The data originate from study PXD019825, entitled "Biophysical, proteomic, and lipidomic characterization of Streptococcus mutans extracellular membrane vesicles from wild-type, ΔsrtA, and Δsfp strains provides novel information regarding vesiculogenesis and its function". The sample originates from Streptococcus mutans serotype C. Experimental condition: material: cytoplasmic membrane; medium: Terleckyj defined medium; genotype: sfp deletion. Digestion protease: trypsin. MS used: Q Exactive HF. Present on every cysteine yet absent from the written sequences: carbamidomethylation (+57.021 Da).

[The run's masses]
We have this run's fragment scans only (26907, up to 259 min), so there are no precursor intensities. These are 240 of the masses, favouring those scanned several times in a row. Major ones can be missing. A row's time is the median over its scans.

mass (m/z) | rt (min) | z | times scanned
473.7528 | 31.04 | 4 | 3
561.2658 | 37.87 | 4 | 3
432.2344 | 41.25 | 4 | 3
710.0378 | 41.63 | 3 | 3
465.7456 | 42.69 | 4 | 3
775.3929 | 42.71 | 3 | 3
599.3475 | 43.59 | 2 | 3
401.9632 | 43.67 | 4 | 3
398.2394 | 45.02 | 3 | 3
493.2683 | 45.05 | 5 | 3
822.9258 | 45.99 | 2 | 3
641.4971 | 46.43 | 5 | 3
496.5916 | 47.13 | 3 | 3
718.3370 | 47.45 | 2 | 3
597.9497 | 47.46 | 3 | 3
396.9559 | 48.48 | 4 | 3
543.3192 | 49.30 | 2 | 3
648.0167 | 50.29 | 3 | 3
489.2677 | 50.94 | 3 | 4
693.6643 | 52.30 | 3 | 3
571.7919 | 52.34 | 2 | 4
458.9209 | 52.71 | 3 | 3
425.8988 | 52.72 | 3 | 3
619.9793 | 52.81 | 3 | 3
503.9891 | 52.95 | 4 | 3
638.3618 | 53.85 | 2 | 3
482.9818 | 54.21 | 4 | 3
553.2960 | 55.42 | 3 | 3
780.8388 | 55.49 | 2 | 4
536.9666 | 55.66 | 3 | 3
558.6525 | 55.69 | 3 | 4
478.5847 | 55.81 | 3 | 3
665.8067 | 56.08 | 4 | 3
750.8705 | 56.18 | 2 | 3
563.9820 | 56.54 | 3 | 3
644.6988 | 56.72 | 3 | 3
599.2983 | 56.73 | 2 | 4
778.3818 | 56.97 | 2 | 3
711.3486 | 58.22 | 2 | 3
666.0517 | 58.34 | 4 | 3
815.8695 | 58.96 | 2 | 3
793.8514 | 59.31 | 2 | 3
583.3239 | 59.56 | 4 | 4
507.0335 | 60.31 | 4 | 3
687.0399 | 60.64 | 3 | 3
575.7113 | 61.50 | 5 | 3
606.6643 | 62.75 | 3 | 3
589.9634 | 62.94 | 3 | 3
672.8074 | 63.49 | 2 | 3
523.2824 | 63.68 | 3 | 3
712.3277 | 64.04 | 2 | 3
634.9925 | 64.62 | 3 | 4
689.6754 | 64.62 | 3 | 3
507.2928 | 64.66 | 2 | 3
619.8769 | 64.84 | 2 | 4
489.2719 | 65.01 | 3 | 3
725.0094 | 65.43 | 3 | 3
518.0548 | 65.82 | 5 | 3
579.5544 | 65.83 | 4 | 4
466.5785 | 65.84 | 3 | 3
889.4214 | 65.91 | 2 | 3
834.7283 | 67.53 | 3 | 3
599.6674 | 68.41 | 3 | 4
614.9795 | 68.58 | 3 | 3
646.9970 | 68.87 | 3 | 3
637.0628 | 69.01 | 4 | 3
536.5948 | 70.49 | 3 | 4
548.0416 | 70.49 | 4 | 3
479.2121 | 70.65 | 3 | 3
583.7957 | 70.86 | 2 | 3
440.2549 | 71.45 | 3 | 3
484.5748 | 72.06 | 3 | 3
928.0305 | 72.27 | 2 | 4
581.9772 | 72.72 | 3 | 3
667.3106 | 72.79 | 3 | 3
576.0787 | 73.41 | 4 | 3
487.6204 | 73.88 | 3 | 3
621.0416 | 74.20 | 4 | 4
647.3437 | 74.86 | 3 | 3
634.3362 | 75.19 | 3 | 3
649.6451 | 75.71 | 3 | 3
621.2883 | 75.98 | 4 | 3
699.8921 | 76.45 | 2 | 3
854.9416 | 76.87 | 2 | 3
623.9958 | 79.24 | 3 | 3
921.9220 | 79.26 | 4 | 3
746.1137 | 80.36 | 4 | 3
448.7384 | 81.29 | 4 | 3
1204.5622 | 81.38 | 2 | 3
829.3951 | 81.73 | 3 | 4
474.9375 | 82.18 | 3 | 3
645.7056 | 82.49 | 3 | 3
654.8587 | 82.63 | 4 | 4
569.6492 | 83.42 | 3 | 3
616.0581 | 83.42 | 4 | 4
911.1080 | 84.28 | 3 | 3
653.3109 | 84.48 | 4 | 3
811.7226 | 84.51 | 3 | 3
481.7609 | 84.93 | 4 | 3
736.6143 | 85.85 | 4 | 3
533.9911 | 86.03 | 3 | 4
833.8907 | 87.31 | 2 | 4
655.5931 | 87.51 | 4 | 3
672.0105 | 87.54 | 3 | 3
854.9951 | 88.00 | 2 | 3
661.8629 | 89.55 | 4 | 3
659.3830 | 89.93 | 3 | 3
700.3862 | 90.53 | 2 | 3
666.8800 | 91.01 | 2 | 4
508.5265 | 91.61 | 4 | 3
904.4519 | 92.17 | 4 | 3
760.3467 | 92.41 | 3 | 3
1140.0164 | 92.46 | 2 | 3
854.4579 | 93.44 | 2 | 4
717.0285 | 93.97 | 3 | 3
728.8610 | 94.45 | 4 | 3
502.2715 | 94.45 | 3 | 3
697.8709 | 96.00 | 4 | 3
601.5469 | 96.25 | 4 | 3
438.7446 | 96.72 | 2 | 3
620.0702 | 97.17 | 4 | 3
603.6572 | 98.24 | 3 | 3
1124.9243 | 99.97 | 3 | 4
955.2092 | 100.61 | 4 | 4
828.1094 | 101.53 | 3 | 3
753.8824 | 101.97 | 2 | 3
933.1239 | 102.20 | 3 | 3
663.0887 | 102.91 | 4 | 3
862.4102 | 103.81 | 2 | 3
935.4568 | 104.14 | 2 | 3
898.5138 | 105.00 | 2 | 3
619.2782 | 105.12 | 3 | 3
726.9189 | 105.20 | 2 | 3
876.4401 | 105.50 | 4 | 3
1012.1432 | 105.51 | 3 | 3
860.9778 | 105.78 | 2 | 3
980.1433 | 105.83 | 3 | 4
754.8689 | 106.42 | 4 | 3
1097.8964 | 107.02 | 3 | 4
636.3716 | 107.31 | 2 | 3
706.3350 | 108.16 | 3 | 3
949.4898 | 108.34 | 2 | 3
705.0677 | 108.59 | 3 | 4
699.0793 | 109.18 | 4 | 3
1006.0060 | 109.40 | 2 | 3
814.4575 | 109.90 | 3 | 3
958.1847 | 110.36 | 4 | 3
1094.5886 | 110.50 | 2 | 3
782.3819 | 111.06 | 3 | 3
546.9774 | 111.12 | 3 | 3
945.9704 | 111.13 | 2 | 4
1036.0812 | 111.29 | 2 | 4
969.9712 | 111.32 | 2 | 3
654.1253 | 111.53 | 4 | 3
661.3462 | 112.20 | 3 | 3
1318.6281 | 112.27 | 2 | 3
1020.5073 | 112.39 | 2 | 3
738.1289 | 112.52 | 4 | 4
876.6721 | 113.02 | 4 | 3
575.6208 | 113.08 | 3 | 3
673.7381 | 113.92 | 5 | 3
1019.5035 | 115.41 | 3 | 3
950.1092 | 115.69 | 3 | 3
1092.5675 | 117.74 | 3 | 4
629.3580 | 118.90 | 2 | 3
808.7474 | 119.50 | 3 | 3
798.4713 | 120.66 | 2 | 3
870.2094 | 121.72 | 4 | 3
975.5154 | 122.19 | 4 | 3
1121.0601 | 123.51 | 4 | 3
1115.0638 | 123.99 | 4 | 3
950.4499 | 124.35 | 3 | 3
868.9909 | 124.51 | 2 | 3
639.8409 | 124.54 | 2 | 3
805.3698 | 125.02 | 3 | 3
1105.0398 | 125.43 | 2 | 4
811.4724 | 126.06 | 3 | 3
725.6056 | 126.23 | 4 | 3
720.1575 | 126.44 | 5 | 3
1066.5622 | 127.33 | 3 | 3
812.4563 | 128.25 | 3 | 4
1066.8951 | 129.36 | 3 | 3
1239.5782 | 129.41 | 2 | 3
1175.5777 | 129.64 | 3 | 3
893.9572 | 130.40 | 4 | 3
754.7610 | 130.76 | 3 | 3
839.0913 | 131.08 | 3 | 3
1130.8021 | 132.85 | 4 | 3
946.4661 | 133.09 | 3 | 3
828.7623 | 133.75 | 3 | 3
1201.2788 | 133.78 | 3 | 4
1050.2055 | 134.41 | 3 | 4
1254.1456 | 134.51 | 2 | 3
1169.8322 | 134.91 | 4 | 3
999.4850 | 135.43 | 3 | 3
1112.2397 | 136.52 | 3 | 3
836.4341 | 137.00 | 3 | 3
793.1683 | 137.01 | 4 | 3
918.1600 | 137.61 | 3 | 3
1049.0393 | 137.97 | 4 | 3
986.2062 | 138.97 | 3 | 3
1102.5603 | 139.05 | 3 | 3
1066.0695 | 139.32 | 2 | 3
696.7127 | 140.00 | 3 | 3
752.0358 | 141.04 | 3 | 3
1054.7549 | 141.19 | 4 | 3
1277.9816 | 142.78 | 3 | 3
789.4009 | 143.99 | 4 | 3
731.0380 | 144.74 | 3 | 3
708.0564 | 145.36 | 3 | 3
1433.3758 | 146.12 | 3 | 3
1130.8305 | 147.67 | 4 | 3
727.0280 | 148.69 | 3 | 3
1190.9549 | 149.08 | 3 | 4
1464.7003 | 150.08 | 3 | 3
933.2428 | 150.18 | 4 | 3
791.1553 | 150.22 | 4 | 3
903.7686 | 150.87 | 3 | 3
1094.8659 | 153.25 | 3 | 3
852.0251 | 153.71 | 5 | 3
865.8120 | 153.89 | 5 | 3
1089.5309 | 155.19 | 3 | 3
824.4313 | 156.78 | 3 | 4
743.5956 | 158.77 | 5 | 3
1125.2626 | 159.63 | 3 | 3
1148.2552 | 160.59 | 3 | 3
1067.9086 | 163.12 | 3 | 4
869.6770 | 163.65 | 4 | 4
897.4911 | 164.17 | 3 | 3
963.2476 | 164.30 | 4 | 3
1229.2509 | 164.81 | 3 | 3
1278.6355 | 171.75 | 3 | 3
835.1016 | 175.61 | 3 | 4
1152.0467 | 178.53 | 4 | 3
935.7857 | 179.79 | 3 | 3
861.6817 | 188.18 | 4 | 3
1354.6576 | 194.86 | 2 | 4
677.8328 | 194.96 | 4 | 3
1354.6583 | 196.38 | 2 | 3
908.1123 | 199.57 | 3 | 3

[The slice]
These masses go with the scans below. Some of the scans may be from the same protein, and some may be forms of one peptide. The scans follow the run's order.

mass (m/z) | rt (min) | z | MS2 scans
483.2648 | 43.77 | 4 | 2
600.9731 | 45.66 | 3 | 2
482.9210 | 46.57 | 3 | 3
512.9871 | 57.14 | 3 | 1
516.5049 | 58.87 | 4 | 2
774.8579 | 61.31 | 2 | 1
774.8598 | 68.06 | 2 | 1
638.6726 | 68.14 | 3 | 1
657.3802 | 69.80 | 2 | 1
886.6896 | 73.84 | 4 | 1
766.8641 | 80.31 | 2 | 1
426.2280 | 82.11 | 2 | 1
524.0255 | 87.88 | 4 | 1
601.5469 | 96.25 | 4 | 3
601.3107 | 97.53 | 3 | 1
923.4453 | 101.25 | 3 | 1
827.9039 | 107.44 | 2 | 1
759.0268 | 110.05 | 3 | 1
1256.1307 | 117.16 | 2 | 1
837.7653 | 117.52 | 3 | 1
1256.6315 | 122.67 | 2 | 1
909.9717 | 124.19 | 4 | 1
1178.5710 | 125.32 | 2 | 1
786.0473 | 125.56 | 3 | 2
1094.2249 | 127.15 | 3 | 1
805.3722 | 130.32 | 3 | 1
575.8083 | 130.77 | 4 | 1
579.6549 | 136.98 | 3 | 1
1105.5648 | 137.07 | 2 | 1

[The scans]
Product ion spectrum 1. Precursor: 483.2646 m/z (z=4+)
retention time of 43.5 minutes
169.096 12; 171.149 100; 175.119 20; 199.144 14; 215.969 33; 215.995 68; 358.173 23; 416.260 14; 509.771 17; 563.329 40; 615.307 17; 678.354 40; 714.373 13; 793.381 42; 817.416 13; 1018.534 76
First choice: VVVSAVGGKDPKDDFAAVR - 90%
From: Threonine synthase (thrC, Q8DWH9)
Annotation: 171.149 is a2, 175.119 is y1, 199.144 is b2, 358.173 is int. GGKD, 416.260 is y4, 509.771 is y9++, 563.329 is y5, 678.354 is y6, 793.381 is y7, 1018.534 is y9

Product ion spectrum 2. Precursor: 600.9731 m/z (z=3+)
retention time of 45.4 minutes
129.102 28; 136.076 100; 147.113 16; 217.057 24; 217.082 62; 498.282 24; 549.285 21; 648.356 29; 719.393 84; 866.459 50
First choice: VKNEEATYFAVDSTVK - 90%
From: Glycogen biosynthesis protein GlgD (glgD, Q8DT54)
Annotation: 129.102 is y1-H2O, 136.076 is Y immonium, 147.113 is y1, 549.285 is y5, 648.356 is y6, 719.393 is y7, 866.459 is y8

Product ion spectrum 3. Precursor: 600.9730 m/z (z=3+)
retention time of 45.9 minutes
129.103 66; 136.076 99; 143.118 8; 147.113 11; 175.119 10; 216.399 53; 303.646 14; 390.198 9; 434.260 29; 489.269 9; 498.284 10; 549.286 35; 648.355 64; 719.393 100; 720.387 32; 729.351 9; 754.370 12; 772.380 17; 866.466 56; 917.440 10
Same precursor as scan 2. Shared peaks include scan 2's y1, y5, y6, y7 and y8.
First choice: VKNEEATYFAVDSTVK - 90%
From: Glycogen biosynthesis protein GlgD (glgD, Q8DT54)
Annotation: 129.103 is y1-H2O, 136.076 is Y immonium, 147.113 is y1, 434.260 is y4, 549.286 is y5, 648.355 is y6, 719.393 is y7, 754.370 is b7-H2O, 772.380 is b7, 866.466 is y8, 917.440 is b8-H2O

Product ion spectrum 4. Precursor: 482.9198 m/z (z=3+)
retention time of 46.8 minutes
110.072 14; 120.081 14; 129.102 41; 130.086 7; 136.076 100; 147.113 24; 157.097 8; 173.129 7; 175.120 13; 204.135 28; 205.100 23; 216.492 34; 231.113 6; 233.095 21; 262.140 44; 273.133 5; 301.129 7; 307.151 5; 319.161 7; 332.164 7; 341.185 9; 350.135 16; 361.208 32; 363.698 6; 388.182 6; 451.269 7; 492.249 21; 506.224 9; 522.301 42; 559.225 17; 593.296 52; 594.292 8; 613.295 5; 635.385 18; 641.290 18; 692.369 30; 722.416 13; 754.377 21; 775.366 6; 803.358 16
First choice: YKEGYIVTMVDK via the M+1 peak - 99%
From: HD domain-containing protein (IGS65_000170, A0AAX1K2F2)
Annotation: 129.102 is y1-H2O, 130.086 is y1-NH3, 136.076 is Y immonium, 147.113 is y1, 205.100 is int. TM-CO, 233.095 is int. TM, 262.140 is y2, 332.164 is int. VTM, 350.135 is int. EGY, 361.208 is y3, 492.249 is y4, 593.296 is y5, 613.295 is a5, 641.290 is b5, 692.369 is y6, 754.377 is b6

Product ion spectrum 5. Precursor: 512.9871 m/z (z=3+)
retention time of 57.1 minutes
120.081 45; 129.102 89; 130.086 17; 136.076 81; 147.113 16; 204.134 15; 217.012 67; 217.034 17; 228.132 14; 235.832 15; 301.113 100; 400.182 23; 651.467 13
First choice: KVENIVKLQIPAGK - 60%
From: Large ribosomal subunit protein uL11 (rplK, Q8DSX9), if the peptide is right
Annotation: 129.102 is y1-H2O, 130.086 is y1-NH3, 147.113 is y1, 204.134 is y2

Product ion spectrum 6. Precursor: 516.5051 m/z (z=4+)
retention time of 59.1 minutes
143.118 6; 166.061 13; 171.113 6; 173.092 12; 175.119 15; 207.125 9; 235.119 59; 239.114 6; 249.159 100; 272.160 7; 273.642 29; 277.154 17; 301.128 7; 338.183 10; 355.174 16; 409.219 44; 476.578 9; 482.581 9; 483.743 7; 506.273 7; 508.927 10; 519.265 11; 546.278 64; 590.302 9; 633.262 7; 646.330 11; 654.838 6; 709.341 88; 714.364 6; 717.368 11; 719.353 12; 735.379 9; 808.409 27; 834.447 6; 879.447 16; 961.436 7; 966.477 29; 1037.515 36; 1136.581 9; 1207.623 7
First choice: YIEDPHTAVASAVYHAYR - 99%
From: Threonine synthase (thrC, Q8DWH9)
Annotation: 143.118 is int. AV-CO, 171.113 is int. AV, 173.092 is int. TA, 175.119 is y1, 207.125 is int. PH-CO, 235.119 is int. PH, 239.114 is int. HT, 249.159 is a2, 272.160 is int. TAV, 273.642 is y4++, 277.154 is b2, 301.128 is int. YH, 338.183 is y2, 355.174 is y5++, 409.219 is y3, 482.581 is y13+++, 483.743 is y8++, 506.273 is int. PHTAV, 519.265 is y9++, 546.278 is y4, 646.330 is y12-NH3++, 654.838 is y12++, 709.341 is y5, 714.364 is y13-H2O++, 808.409 is y6, 879.447 is y7, 966.477 is y8, 1037.515 is y9, 1136.581 is y10, 1207.623 is y11

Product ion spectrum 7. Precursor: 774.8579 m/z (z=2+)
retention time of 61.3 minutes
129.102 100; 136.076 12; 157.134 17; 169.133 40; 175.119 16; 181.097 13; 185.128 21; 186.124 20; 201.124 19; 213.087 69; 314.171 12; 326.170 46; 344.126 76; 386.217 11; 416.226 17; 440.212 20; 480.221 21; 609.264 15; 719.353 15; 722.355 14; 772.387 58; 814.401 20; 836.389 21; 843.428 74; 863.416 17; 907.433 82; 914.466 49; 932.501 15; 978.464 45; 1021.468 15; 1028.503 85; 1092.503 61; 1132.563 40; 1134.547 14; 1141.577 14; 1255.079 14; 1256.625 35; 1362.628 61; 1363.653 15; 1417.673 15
First choice: MPDLNAANLESAM(+15.99)R - 99%
From: Large ribosomal subunit protein uL11 (rplK, Q8DSX9)
Annotation: 175.119 is y1, 326.170 is int. PDL, 344.126 is b3, 416.226 is y4-CH4SO, 440.212 is int. PDLN, 480.221 is y4, 609.264 is y5, 722.355 is y6, 772.387 is y7-CH4SO, 836.389 is y7, 843.428 is y8-CH4SO, 907.433 is y8, 914.466 is y9-CH4SO, 978.464 is y9, 1028.503 is y10-CH4SO, 1092.503 is y10, 1256.625 is y12-CH4SO, 1417.673 is y13

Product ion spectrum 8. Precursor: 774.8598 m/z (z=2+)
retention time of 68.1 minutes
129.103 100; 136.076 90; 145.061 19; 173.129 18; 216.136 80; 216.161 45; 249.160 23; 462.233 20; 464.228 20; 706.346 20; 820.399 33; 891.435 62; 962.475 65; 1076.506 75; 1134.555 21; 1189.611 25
First choice: M(+15.99)PDLNAANLESAMR - 99%
From: Large ribosomal subunit protein uL11 (rplK, Q8DSX9)
Annotation: 464.228 is y4, 706.346 is y6, 820.399 is y7, 891.435 is y8, 962.475 is y9, 1076.506 is y10, 1189.611 is y11

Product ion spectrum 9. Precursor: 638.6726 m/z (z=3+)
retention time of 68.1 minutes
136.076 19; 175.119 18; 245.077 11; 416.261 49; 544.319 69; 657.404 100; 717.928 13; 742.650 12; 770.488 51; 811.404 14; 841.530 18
First choice: DENNKVSASQAILQGLAR - 90%
From: a variant or close relative of Threonine synthase (thrC, Q8DWH9)
Annotation: 175.119 is y1, 245.077 is b2, 416.261 is y4, 544.319 is y5, 657.404 is y6, 770.488 is y7, 841.530 is y8

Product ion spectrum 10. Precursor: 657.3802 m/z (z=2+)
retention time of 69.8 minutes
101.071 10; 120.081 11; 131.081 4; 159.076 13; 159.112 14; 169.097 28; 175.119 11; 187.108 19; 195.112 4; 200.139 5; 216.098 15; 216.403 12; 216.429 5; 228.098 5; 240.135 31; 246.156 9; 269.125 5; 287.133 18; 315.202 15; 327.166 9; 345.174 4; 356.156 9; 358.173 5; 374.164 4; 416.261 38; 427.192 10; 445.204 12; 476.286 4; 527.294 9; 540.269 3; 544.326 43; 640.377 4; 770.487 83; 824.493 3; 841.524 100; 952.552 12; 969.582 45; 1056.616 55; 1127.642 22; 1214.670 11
Relative to scan 9, this peptide measures about 600.25 Da lighter. Recurring here: that scan's y1, y4, y5, y7 and y8.
First choice: VSASQAILQGLAR - 99%
From: a variant or close relative of Threonine synthase (thrC, Q8DWH9)
Annotation: 101.071 is Q immonium, 131.081 is int. SA-CO, 159.076 is int. SA, 159.112 is a2, 169.097 is b2-H2O, 175.119 is y1, 187.108 is b2, 216.098 is int. SQ, 240.135 is b3-H2O, 246.156 is y2, 269.125 is int. ASQ-H2O, 287.133 is int. ASQ, 327.166 is b4-H2O, 345.174 is b4, 358.173 is int. ASQA, 374.164 is int. SASQ, 416.261 is y4, 527.294 is y5-NH3, 544.326 is y5, 640.377 is y6-NH3, 770.487 is y7, 824.493 is y8-NH3, 841.524 is y8, 952.552 is y9-NH3, 969.582 is y9, 1056.616 is y10, 1127.642 is y11, 1214.670 is y12

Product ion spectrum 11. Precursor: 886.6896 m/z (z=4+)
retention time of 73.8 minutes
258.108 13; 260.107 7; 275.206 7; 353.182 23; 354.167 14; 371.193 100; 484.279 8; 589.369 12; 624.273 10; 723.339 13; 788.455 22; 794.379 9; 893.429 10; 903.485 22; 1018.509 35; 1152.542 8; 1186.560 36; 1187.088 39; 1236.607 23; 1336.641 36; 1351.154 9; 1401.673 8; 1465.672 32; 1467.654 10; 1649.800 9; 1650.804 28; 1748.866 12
First choice: IQELQMTTQVGDNTHVVAIEGNFDDAQTNVKK - 90%
From: Threonine synthase (thrC, Q8DWH9)
Annotation: 258.108 is int. QE, 260.107 is int. QM, 275.206 is y2, 353.182 is b3-H2O, 354.167 is b3-NH3, 371.193 is b3, 484.279 is b4, 589.369 is y5, 788.455 is y7, 903.485 is y8, 1018.509 is y9, 1186.560 is y22++, 1336.641 is y12, 1465.672 is y13, 1649.800 is y15, 1748.866 is y16

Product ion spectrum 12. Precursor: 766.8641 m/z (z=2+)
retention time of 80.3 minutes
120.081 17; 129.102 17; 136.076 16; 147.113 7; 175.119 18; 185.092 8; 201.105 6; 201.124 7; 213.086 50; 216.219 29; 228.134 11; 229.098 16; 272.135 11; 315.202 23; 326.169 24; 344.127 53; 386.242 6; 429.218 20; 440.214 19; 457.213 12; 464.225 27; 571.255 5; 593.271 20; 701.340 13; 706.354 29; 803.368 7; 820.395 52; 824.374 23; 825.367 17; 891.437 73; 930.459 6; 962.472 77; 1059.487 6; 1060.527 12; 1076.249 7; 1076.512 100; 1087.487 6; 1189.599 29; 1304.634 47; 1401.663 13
Compared with scan 7, the neutral mass is about 15.99 Da lighter. Shared peaks include scan 7's b3 and y1. Moved by the same mass: that scan's y4 to 464.225, y5 to 593.271, y6 to 706.354, y7 to 820.395, y8 to 891.437.
First choice: MPDLNAANLESAMR - 99%
From: Large ribosomal subunit protein uL11 (rplK, Q8DSX9)
Annotation: 175.119 is y1, 185.092 is int. PD-CO, 201.105 is a2, 213.086 is int. PD, 228.134 is int. LN, 229.098 is b2, 326.169 is int. PDL, 344.127 is b3, 429.218 is a4, 440.214 is int. PDLN, 457.213 is b4, 464.225 is y4, 571.255 is b5, 593.271 is y5, 701.340 is y13++, 706.354 is y6, 803.368 is y7-NH3, 820.395 is y7, 891.437 is y8, 962.472 is y9, 1059.487 is y10-NH3, 1076.512 is y10, 1189.599 is y11, 1304.634 is y12, 1401.663 is y13

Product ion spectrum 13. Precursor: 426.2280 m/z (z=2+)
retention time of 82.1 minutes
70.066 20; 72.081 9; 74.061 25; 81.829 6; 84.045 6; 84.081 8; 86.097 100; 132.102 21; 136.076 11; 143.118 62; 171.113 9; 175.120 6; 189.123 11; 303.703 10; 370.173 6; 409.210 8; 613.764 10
First choice: AVESYLGI - 40%
From: Threonine synthase (thrC, Q8DWH9), if the peptide is right
Annotation: 72.081 is V immonium, 84.045 is E-H2O immonium, 86.097 is L/I immonium, 132.102 is y1, 136.076 is Y immonium, 143.118 is a2, 171.113 is b2, 189.123 is y2

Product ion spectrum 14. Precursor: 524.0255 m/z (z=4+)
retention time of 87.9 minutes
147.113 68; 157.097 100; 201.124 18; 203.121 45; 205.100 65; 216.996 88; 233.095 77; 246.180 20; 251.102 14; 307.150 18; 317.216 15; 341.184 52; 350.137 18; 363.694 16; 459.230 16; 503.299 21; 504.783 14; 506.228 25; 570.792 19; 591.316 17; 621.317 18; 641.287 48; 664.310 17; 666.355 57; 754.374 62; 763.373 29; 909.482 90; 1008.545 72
First choice: YKEGYIVTMVDKYWAVK - 99%
From: HD domain-containing protein (IGS65_000170, A0AAX1K2F2)
Annotation: 147.113 is y1, 201.124 is int. VT, 205.100 is int. TM-CO, 233.095 is int. TM, 246.180 is y2, 317.216 is y3, 503.299 is y4, 504.783 is y8++, 641.287 is b5, 666.355 is y5, 754.374 is b6, 909.482 is y7, 1008.545 is y8

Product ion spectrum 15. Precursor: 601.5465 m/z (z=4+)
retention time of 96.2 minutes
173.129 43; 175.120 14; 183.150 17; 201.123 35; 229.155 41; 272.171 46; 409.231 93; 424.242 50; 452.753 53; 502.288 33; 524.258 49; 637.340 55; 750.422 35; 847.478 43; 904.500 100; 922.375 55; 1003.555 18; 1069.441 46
First choice: KYEQDEEFMSLVGPLIDHPR - 99%
From: HD domain-containing protein (IGS65_000170, A0AAX1K2F2)
Annotation: 173.129 is int. SL-CO, 175.120 is y1, 201.123 is int. SL, 272.171 is y2, 409.231 is y3, 424.242 is y7++, 452.753 is y8++, 502.288 is y9++, 524.258 is y4, 637.340 is y5, 750.422 is y6, 847.478 is y7, 904.500 is y8, 922.375 is b7, 1003.555 is y9, 1069.441 is b8

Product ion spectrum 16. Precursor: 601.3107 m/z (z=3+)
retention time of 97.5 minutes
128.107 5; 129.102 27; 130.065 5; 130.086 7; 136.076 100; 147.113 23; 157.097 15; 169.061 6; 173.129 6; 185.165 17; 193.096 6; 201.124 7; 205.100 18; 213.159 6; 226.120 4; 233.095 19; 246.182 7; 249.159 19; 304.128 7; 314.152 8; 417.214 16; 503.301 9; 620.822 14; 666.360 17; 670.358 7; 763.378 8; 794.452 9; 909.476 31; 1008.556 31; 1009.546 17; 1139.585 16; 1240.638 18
Relative to scan 14, this peptide measures about 291.16 Da lighter. The peaks in common include that scan's y1, y2, y4, y5, y7 and y8.
First choice: EGYIVTMVDKYWAVK - 99%
From: HD domain-containing protein (IGS65_000170, A0AAX1K2F2)
Annotation: 129.102 is y1-H2O, 130.086 is y1-NH3, 136.076 is Y immonium, 147.113 is y1, 169.061 is b2-H2O, 173.129 is int. VT-CO, 185.165 is int. IV-CO, 201.124 is int. VT, 205.100 is int. TM-CO, 213.159 is int. IV, 233.095 is int. TM, 246.182 is y2, 503.301 is y4, 620.822 is y10++, 666.360 is y5, 670.358 is y11++, 794.452 is y6, 909.476 is y7, 1008.556 is y8, 1139.585 is y9, 1240.638 is y10

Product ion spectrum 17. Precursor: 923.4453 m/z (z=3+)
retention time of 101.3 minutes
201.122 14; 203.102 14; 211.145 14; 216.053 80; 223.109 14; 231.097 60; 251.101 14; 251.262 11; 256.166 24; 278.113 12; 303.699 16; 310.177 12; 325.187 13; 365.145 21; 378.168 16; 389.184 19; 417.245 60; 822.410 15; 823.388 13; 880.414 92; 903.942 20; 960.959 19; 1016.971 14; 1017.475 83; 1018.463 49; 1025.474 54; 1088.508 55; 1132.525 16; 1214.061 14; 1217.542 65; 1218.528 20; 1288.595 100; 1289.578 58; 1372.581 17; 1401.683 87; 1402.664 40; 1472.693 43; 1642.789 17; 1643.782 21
First choice: GVVSYNVEDYGLALAEAHGAGYDLER - 99%
From: Dihydrodipicolinate reductase (IGS65_005290, A0AAX1JZJ1)
Annotation: 223.109 is int. SY-CO, 251.101 is int. SY, 256.166 is b3, 278.113 is int. YN, 325.187 is b4-H2O, 365.145 is int. SYN, 417.245 is y3, 823.388 is y7, 880.414 is y8, 960.959 is y18++, 1016.971 is y19-NH3++, 1017.475 is y9, 1025.474 is y19++, 1088.508 is y10, 1217.542 is y11, 1288.595 is y12, 1401.683 is y13, 1472.693 is y14, 1642.789 is y16, 1643.782 is y16 iso1

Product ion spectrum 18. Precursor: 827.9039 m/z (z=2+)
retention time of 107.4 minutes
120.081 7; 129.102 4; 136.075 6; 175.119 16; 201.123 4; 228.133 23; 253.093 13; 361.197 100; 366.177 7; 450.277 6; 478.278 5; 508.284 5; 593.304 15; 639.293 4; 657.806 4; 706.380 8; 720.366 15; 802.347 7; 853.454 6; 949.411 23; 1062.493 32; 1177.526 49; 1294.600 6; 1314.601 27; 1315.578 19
First choice: GGLLHDLFYYDWR - 99%
From: HD domain-containing protein (IGS65_000170, A0AAX1K2F2)
Annotation: 120.081 is F immonium, 136.075 is Y immonium, 175.119 is y1, 228.133 is b3, 253.093 is int. HD, 361.197 is y2, 366.177 is int. LHD, 450.277 is a5, 478.278 is b5, 593.304 is b6, 639.293 is y4, 657.806 is y9++, 706.380 is b7, 802.347 is y5, 853.454 is b8, 949.411 is y6, 1062.493 is y7, 1177.526 is y8, 1294.600 is b11, 1314.601 is y9

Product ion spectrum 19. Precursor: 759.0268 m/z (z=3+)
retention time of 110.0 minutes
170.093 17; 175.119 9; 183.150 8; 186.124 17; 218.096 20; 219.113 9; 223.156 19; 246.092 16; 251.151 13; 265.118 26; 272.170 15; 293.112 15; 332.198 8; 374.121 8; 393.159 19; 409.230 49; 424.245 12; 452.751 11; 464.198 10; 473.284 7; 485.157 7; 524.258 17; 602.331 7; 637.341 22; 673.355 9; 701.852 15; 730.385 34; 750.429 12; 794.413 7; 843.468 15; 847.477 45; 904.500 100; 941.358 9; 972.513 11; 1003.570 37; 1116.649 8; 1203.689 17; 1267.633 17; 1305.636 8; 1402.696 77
Against scan 15, the neutral mass is about 128.10 Da lighter. The peaks in common include that scan's y4, y5, y6, y7, y7++, y8, y8++ and y9. Moved by the same mass: that scan's b8 to 941.358 (b7 here).
First choice: YEQDEEFMSLVGPLIDHPR - 99%
From: HD domain-containing protein (IGS65_000170, A0AAX1K2F2)
Annotation: 175.119 is y1, 265.118 is a2, 272.170 is y2, 293.112 is b2, 374.121 is int. DEE, 409.230 is y3, 424.245 is y7++, 452.751 is y8++, 524.258 is y4, 637.341 is y5, 750.429 is y6, 847.477 is y7, 904.500 is y8, 941.358 is b7, 1003.570 is y9, 1116.649 is y10, 1203.689 is y11

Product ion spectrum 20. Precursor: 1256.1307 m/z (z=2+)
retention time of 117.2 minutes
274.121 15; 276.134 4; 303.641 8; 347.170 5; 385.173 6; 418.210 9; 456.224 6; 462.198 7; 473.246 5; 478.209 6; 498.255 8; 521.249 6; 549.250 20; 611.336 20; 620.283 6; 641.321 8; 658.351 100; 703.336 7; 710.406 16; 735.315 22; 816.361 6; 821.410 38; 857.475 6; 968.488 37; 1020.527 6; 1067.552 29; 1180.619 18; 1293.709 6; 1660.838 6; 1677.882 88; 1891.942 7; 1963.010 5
First choice: AAMAGFADVPGTEIIVFYPNGGVSK - 90%
From: Threonine synthase (thrC, Q8DWH9)
Annotation: 274.121 is b3, 276.134 is int. AGF, 347.170 is int. AGFA, 385.173 is int. PGTE, 498.255 is int. PGTEI, 521.249 is a6, 549.250 is b6, 611.336 is int. PGTEII, 620.283 is b7, 641.321 is y7-NH3, 658.351 is y7, 735.315 is b8, 816.361 is b9-H2O, 821.410 is y8, 968.488 is y9, 1067.552 is y10, 1180.619 is y11, 1293.709 is y12, 1660.838 is y16-NH3, 1677.882 is y16, 1963.010 is y19

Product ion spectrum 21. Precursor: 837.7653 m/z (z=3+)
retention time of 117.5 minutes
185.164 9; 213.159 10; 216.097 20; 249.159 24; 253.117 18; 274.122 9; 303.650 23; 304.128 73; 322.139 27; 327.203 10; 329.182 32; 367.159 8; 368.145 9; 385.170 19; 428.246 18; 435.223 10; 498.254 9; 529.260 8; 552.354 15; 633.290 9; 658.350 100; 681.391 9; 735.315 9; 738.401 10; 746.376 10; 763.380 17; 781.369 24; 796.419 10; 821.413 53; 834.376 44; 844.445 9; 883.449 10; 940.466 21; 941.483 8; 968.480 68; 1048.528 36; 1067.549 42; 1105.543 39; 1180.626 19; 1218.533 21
The same neutral mass as scan 20, at another charge and at about the same time. Recurring here: that scan's b3, b8, y7, y8, y9, y10 and y11.
First choice: AAMAGFADVPGTEIIVFYPNGGVSK - 90%
From: Threonine synthase (thrC, Q8DWH9)
Annotation: 274.122 is b3, 385.170 is int. PGTE, 498.254 is int. PGTEI, 658.350 is y7, 735.315 is b8, 821.413 is y8, 834.376 is b9, 968.480 is y9, 1067.549 is y10, 1180.626 is y11, 1218.533 is b13

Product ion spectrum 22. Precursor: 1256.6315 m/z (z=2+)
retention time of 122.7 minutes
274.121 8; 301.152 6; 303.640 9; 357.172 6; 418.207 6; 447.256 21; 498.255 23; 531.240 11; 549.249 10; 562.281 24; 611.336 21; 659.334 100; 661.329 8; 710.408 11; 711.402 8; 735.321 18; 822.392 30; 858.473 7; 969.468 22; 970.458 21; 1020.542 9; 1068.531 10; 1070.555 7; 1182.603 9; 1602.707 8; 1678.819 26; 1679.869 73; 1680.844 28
Relative to scan 21, the neutral mass is about 0.97 Da heavier. The peaks in common include that scan's b3 and b8. Moved by the same mass: scan 21's y7 to 659.334, y8 to 822.392, y9 to 969.468, y10 to 1068.531.
First choice: AAMAGFADVPGTEIIVFYPN(+0.98)GGVSK - 90%
From: Threonine synthase (thrC, Q8DWH9)
Annotation: 274.121 is b3, 301.152 is int. GGVS, 447.256 is y5, 498.255 is int. PGTEI, 531.240 is b6-H2O, 549.249 is b6, 562.281 is y6, 611.336 is int. PGTEII, 659.334 is y7, 735.321 is b8, 822.392 is y8, 969.468 is y9, 1068.531 is y10

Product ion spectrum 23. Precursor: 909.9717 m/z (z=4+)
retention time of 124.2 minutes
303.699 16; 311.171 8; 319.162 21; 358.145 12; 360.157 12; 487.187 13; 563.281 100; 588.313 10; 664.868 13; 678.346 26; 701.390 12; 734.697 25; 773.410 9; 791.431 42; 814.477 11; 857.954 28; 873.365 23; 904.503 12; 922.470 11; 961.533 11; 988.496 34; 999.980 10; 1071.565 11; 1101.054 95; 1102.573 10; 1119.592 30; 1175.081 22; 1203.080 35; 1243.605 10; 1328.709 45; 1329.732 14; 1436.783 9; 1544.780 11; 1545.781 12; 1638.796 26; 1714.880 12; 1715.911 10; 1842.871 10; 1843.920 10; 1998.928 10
First choice: IDKYSAILGSAIGFPEMEGLTDTRPLANLPFDGK - 90%
From: Glycogen biosynthesis protein GlgD (glgD, Q8DT54)
Annotation: 319.162 is y3, 563.281 is y5, 664.868 is y12++, 678.346 is b6, 773.410 is b7-H2O, 791.431 is b7, 857.954 is y16++, 904.503 is b8, 922.470 is y17++, 961.533 is b9, 1071.565 is y10, 1101.054 is y20++, 1102.573 is b11-NH3, 1119.592 is b11, 1203.080 is y22++, 1328.709 is y12, 1436.783 is b14, 1544.780 is y14, 1545.781 is y14 iso1, 1714.880 is y16, 1843.920 is y17

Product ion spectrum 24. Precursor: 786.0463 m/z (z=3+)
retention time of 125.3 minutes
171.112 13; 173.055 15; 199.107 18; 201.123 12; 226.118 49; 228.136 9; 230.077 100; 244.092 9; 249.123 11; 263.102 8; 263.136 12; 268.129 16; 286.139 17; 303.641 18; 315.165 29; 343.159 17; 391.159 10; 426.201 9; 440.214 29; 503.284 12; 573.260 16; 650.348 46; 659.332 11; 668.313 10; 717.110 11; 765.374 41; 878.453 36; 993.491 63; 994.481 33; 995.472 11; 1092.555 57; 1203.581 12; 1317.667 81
First choice: DGGLFTPTSYPQVDLDFDQLK - 99%
From: Threonine synthase (thrC, Q8DWH9)
Annotation: 171.112 is int. GL, 173.055 is b2, 199.107 is int. TP, 226.118 is int. PQ, 228.136 is int. QV, 230.077 is b3, 244.092 is int. DQ, 249.123 is int. FT, 263.102 is int. DF, 268.129 is int. PTS-H2O, 286.139 is int. PTS, 315.165 is a4, 343.159 is b4, 391.159 is int. FDQ, 440.214 is int. PQVD, 503.284 is y4, 573.260 is b6-H2O, 650.348 is y5, 659.332 is y11++, 765.374 is y6, 878.453 is y7, 993.491 is y8, 1092.555 is y9, 1203.581 is y10-NH3, 1317.667 is y11

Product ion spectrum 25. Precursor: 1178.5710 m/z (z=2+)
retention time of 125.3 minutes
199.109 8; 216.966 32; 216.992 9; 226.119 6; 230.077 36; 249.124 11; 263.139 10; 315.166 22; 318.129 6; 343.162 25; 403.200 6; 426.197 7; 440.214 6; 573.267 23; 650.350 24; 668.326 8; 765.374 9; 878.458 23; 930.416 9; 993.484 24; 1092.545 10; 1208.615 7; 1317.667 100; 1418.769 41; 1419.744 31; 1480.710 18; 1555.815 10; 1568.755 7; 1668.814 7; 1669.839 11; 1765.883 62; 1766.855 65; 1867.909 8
Same neutral mass as scan 24, at another charge and at about the same time. Shared peaks include that scan's b3, b4, y5, y6, y7, y8, y9 and y11.
First choice: DGGLFTPTSYPQVDLDFDQLK - 99%
From: Threonine synthase (thrC, Q8DWH9)
Annotation: 199.109 is int. TP, 226.119 is int. PQ, 230.077 is b3, 249.124 is int. FT, 315.166 is a4, 343.162 is b4, 440.214 is int. PQVD, 573.267 is b6-H2O, 650.350 is y5, 668.326 is int. PQVDLD, 765.374 is y6, 878.458 is y7, 993.484 is y8, 1092.545 is y9, 1317.667 is y11, 1480.710 is y12, 1668.814 is y14, 1765.883 is y15

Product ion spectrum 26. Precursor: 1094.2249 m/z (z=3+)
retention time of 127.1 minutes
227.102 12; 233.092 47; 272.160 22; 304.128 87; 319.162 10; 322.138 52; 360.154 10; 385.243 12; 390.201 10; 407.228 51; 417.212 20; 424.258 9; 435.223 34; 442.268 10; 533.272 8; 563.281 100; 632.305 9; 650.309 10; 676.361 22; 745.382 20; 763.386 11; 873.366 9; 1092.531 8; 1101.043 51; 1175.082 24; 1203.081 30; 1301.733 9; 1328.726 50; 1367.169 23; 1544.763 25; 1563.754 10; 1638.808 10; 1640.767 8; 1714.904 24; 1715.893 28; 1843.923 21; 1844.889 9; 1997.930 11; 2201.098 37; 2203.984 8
Against scan 23, the neutral mass is about 356.20 Da lighter. Shared peaks include scan 23's y3, y5, y12, y16, y17, y20++ and y22++. Shifted by that mass: scan 23's b6 to 322.138 (b3 here), b7 to 435.223 (b4 here), b11 to 763.386 (b8 here).
First choice: YSAILGSAIGFPEMEGLTDTRPLANLPFDGK - 90%
From: Glycogen biosynthesis protein GlgD (glgD, Q8DT54)
Annotation: 227.102 is int. PE, 233.092 is b2-H2O, 272.160 is int. SAI, 304.128 is b3-H2O, 319.162 is y3, 322.138 is b3, 360.154 is int. PFD, 385.243 is int. SAIL, 407.228 is a4, 417.212 is b4-H2O, 435.223 is b4, 563.281 is y5, 676.361 is y6, 745.382 is b8-H2O, 763.386 is b8, 1092.531 is y20-NH3++, 1101.043 is y20++, 1203.081 is y22++, 1328.726 is y12, 1367.169 is y26++, 1714.904 is y16, 1715.893 is y16 iso1, 1843.923 is y17, 2201.098 is y20

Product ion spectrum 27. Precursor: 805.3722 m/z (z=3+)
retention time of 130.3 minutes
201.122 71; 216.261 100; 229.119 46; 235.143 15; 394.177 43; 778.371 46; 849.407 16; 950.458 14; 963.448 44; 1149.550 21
First choice: DIASAESLPSYMWNAAEAICSK - 90%
From: Dihydrodipicolinate reductase (IGS65_005290, A0AAX1JZJ1)
Annotation: 201.122 is a2, 229.119 is b2, 394.177 is y3, 778.371 is y7, 849.407 is y8, 963.448 is y9, 1149.550 is y10

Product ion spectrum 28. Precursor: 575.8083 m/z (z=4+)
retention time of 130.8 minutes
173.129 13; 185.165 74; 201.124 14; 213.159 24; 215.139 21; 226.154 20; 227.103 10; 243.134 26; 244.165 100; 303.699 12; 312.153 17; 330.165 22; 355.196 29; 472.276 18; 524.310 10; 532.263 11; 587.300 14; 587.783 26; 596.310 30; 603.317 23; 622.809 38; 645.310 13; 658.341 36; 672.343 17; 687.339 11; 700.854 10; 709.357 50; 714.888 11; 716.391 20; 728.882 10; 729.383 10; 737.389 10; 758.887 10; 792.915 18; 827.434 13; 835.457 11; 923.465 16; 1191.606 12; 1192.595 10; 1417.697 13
First choice: unknown

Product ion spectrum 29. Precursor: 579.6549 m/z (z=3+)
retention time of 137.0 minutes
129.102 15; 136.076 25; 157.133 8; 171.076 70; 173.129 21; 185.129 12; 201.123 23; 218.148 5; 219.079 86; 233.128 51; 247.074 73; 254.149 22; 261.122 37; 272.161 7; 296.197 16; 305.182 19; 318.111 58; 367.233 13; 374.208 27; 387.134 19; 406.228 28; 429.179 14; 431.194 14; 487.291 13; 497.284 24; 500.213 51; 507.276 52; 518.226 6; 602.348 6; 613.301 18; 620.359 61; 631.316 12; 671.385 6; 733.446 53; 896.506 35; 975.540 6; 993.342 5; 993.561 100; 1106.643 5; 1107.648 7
First choice: DMALSILPYLLTTSAK - 99%
From: Threonine synthase (thrC, Q8DWH9)
Annotation: 129.102 is y1-H2O, 136.076 is Y immonium, 157.133 is int. AL-CO, 185.129 is int. AL, 201.123 is y2-NH3, 218.148 is y2, 219.079 is a2, 233.128 is int. PY-CO, 247.074 is b2, 254.149 is int. ALS-H2O, 261.122 is int. PY, 272.161 is int. ALS, 305.182 is y3, 318.111 is b3, 374.208 is int. LPY, 406.228 is y4, 431.194 is b4, 487.291 is int. ILPY, 497.284 is y9++, 500.213 is b5-H2O, 507.276 is y5, 518.226 is b5, 602.348 is y6-H2O, 613.301 is b6-H2O, 620.359 is y6, 631.316 is b6, 733.446 is y7, 896.506 is y8, 975.540 is y9-H2O, 993.561 is y9, 1106.643 is y10

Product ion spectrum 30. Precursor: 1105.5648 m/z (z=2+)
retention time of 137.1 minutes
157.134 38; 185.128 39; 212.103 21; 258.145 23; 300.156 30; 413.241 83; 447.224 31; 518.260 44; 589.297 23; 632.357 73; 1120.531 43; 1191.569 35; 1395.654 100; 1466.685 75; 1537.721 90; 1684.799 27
First choice: AILDLFAAGFATEEETAAEIK - 90%
From: Threonine synthase (thrC, Q8DWH9)
Annotation: 157.134 is a2, 185.128 is b2, 413.241 is b4, 447.224 is int. DLFA, 632.357 is y6, 1120.531 is y10, 1191.569 is y11, 1395.654 is y13, 1466.685 is y14, 1537.721 is y15, 1684.799 is y16

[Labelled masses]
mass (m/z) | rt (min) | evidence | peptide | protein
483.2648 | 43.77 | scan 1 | VVVSAVGGKDPKDDFAAVR | thrC
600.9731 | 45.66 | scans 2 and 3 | VKNEEATYFAVDSTVK | glgD
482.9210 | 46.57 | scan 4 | YKEGYIVTMVDK via the M+1 peak | HD domain-containing protein (A0AAX1K2F2)
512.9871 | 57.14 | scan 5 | KVENIVKLQIPAGK (uncertain) | rplK, if the peptide is right
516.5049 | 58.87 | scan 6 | YIEDPHTAVASAVYHAYR | thrC
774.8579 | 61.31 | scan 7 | MPDLNAANLESAM(+15.99)R | rplK
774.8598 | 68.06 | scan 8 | M(+15.99)PDLNAANLESAMR | rplK
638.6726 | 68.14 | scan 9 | DENNKVSASQAILQGLAR | a variant or close relative of thrC
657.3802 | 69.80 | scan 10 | VSASQAILQGLAR | a variant or close relative of thrC
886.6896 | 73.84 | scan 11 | IQELQMTTQVGDNTHVVAIEGNFDDAQTNVKK | thrC
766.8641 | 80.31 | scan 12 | MPDLNAANLESAMR | rplK
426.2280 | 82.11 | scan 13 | AVESYLGI (only a guess) | thrC, if the peptide is right
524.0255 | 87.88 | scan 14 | YKEGYIVTMVDKYWAVK | HD domain-containing protein (A0AAX1K2F2)
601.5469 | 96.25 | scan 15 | KYEQDEEFMSLVGPLIDHPR | HD domain-containing protein (A0AAX1K2F2)
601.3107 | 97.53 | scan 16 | EGYIVTMVDKYWAVK | HD domain-containing protein (A0AAX1K2F2)
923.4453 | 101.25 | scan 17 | GVVSYNVEDYGLALAEAHGAGYDLER | Dihydrodipicolinate reductase (A0AAX1JZJ1)
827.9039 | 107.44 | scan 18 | GGLLHDLFYYDWR | HD domain-containing protein (A0AAX1K2F2)
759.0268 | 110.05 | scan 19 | YEQDEEFMSLVGPLIDHPR | HD domain-containing protein (A0AAX1K2F2)
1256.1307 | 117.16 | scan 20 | AAMAGFADVPGTEIIVFYPNGGVSK | thrC
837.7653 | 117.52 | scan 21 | AAMAGFADVPGTEIIVFYPNGGVSK | thrC
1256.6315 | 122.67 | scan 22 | AAMAGFADVPGTEIIVFYPN(+0.98)GGVSK | thrC
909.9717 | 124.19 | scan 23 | IDKYSAILGSAIGFPEMEGLTDTRPLANLPFDGK | glgD
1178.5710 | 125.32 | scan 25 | DGGLFTPTSYPQVDLDFDQLK | thrC
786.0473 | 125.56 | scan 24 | DGGLFTPTSYPQVDLDFDQLK | thrC
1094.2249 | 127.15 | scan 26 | YSAILGSAIGFPEMEGLTDTRPLANLPFDGK | glgD
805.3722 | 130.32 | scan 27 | DIASAESLPSYMWNAAEAICSK | Dihydrodipicolinate reductase (A0AAX1JZJ1)
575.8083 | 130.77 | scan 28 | unassigned | -
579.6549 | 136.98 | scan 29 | DMALSILPYLLTTSAK | thrC
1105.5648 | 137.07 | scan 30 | AILDLFAAGFATEEETAAEIK | thrC

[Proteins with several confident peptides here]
- Scans 1, 6, 9, 10, 11, 20, 21, 22, 24, 25, 29 and 30: 9 peptides of Threonine synthase (thrC, Q8DWH9) or of its close relatives. Scan 13 may belong here too.
- Scans 2, 3, 23 and 26: 3 peptides of Glycogen biosynthesis protein GlgD (glgD, Q8DT54). These scans cover residues 3-36 and 275-290 of its 377 residues.
- Scans 4, 14, 15, 16, 18 and 19: 6 peptides of HD domain-containing protein (IGS65_000170, A0AAX1K2F2). These scans cover residues 3-22, 65-77 and 125-141 of its 167 residues.
- Scans 17 and 27: 2 peptides of Dihydrodipicolinate reductase (IGS65_005290, A0AAX1JZJ1). These scans cover residues 162-187 and 191-212 of its 344 residues.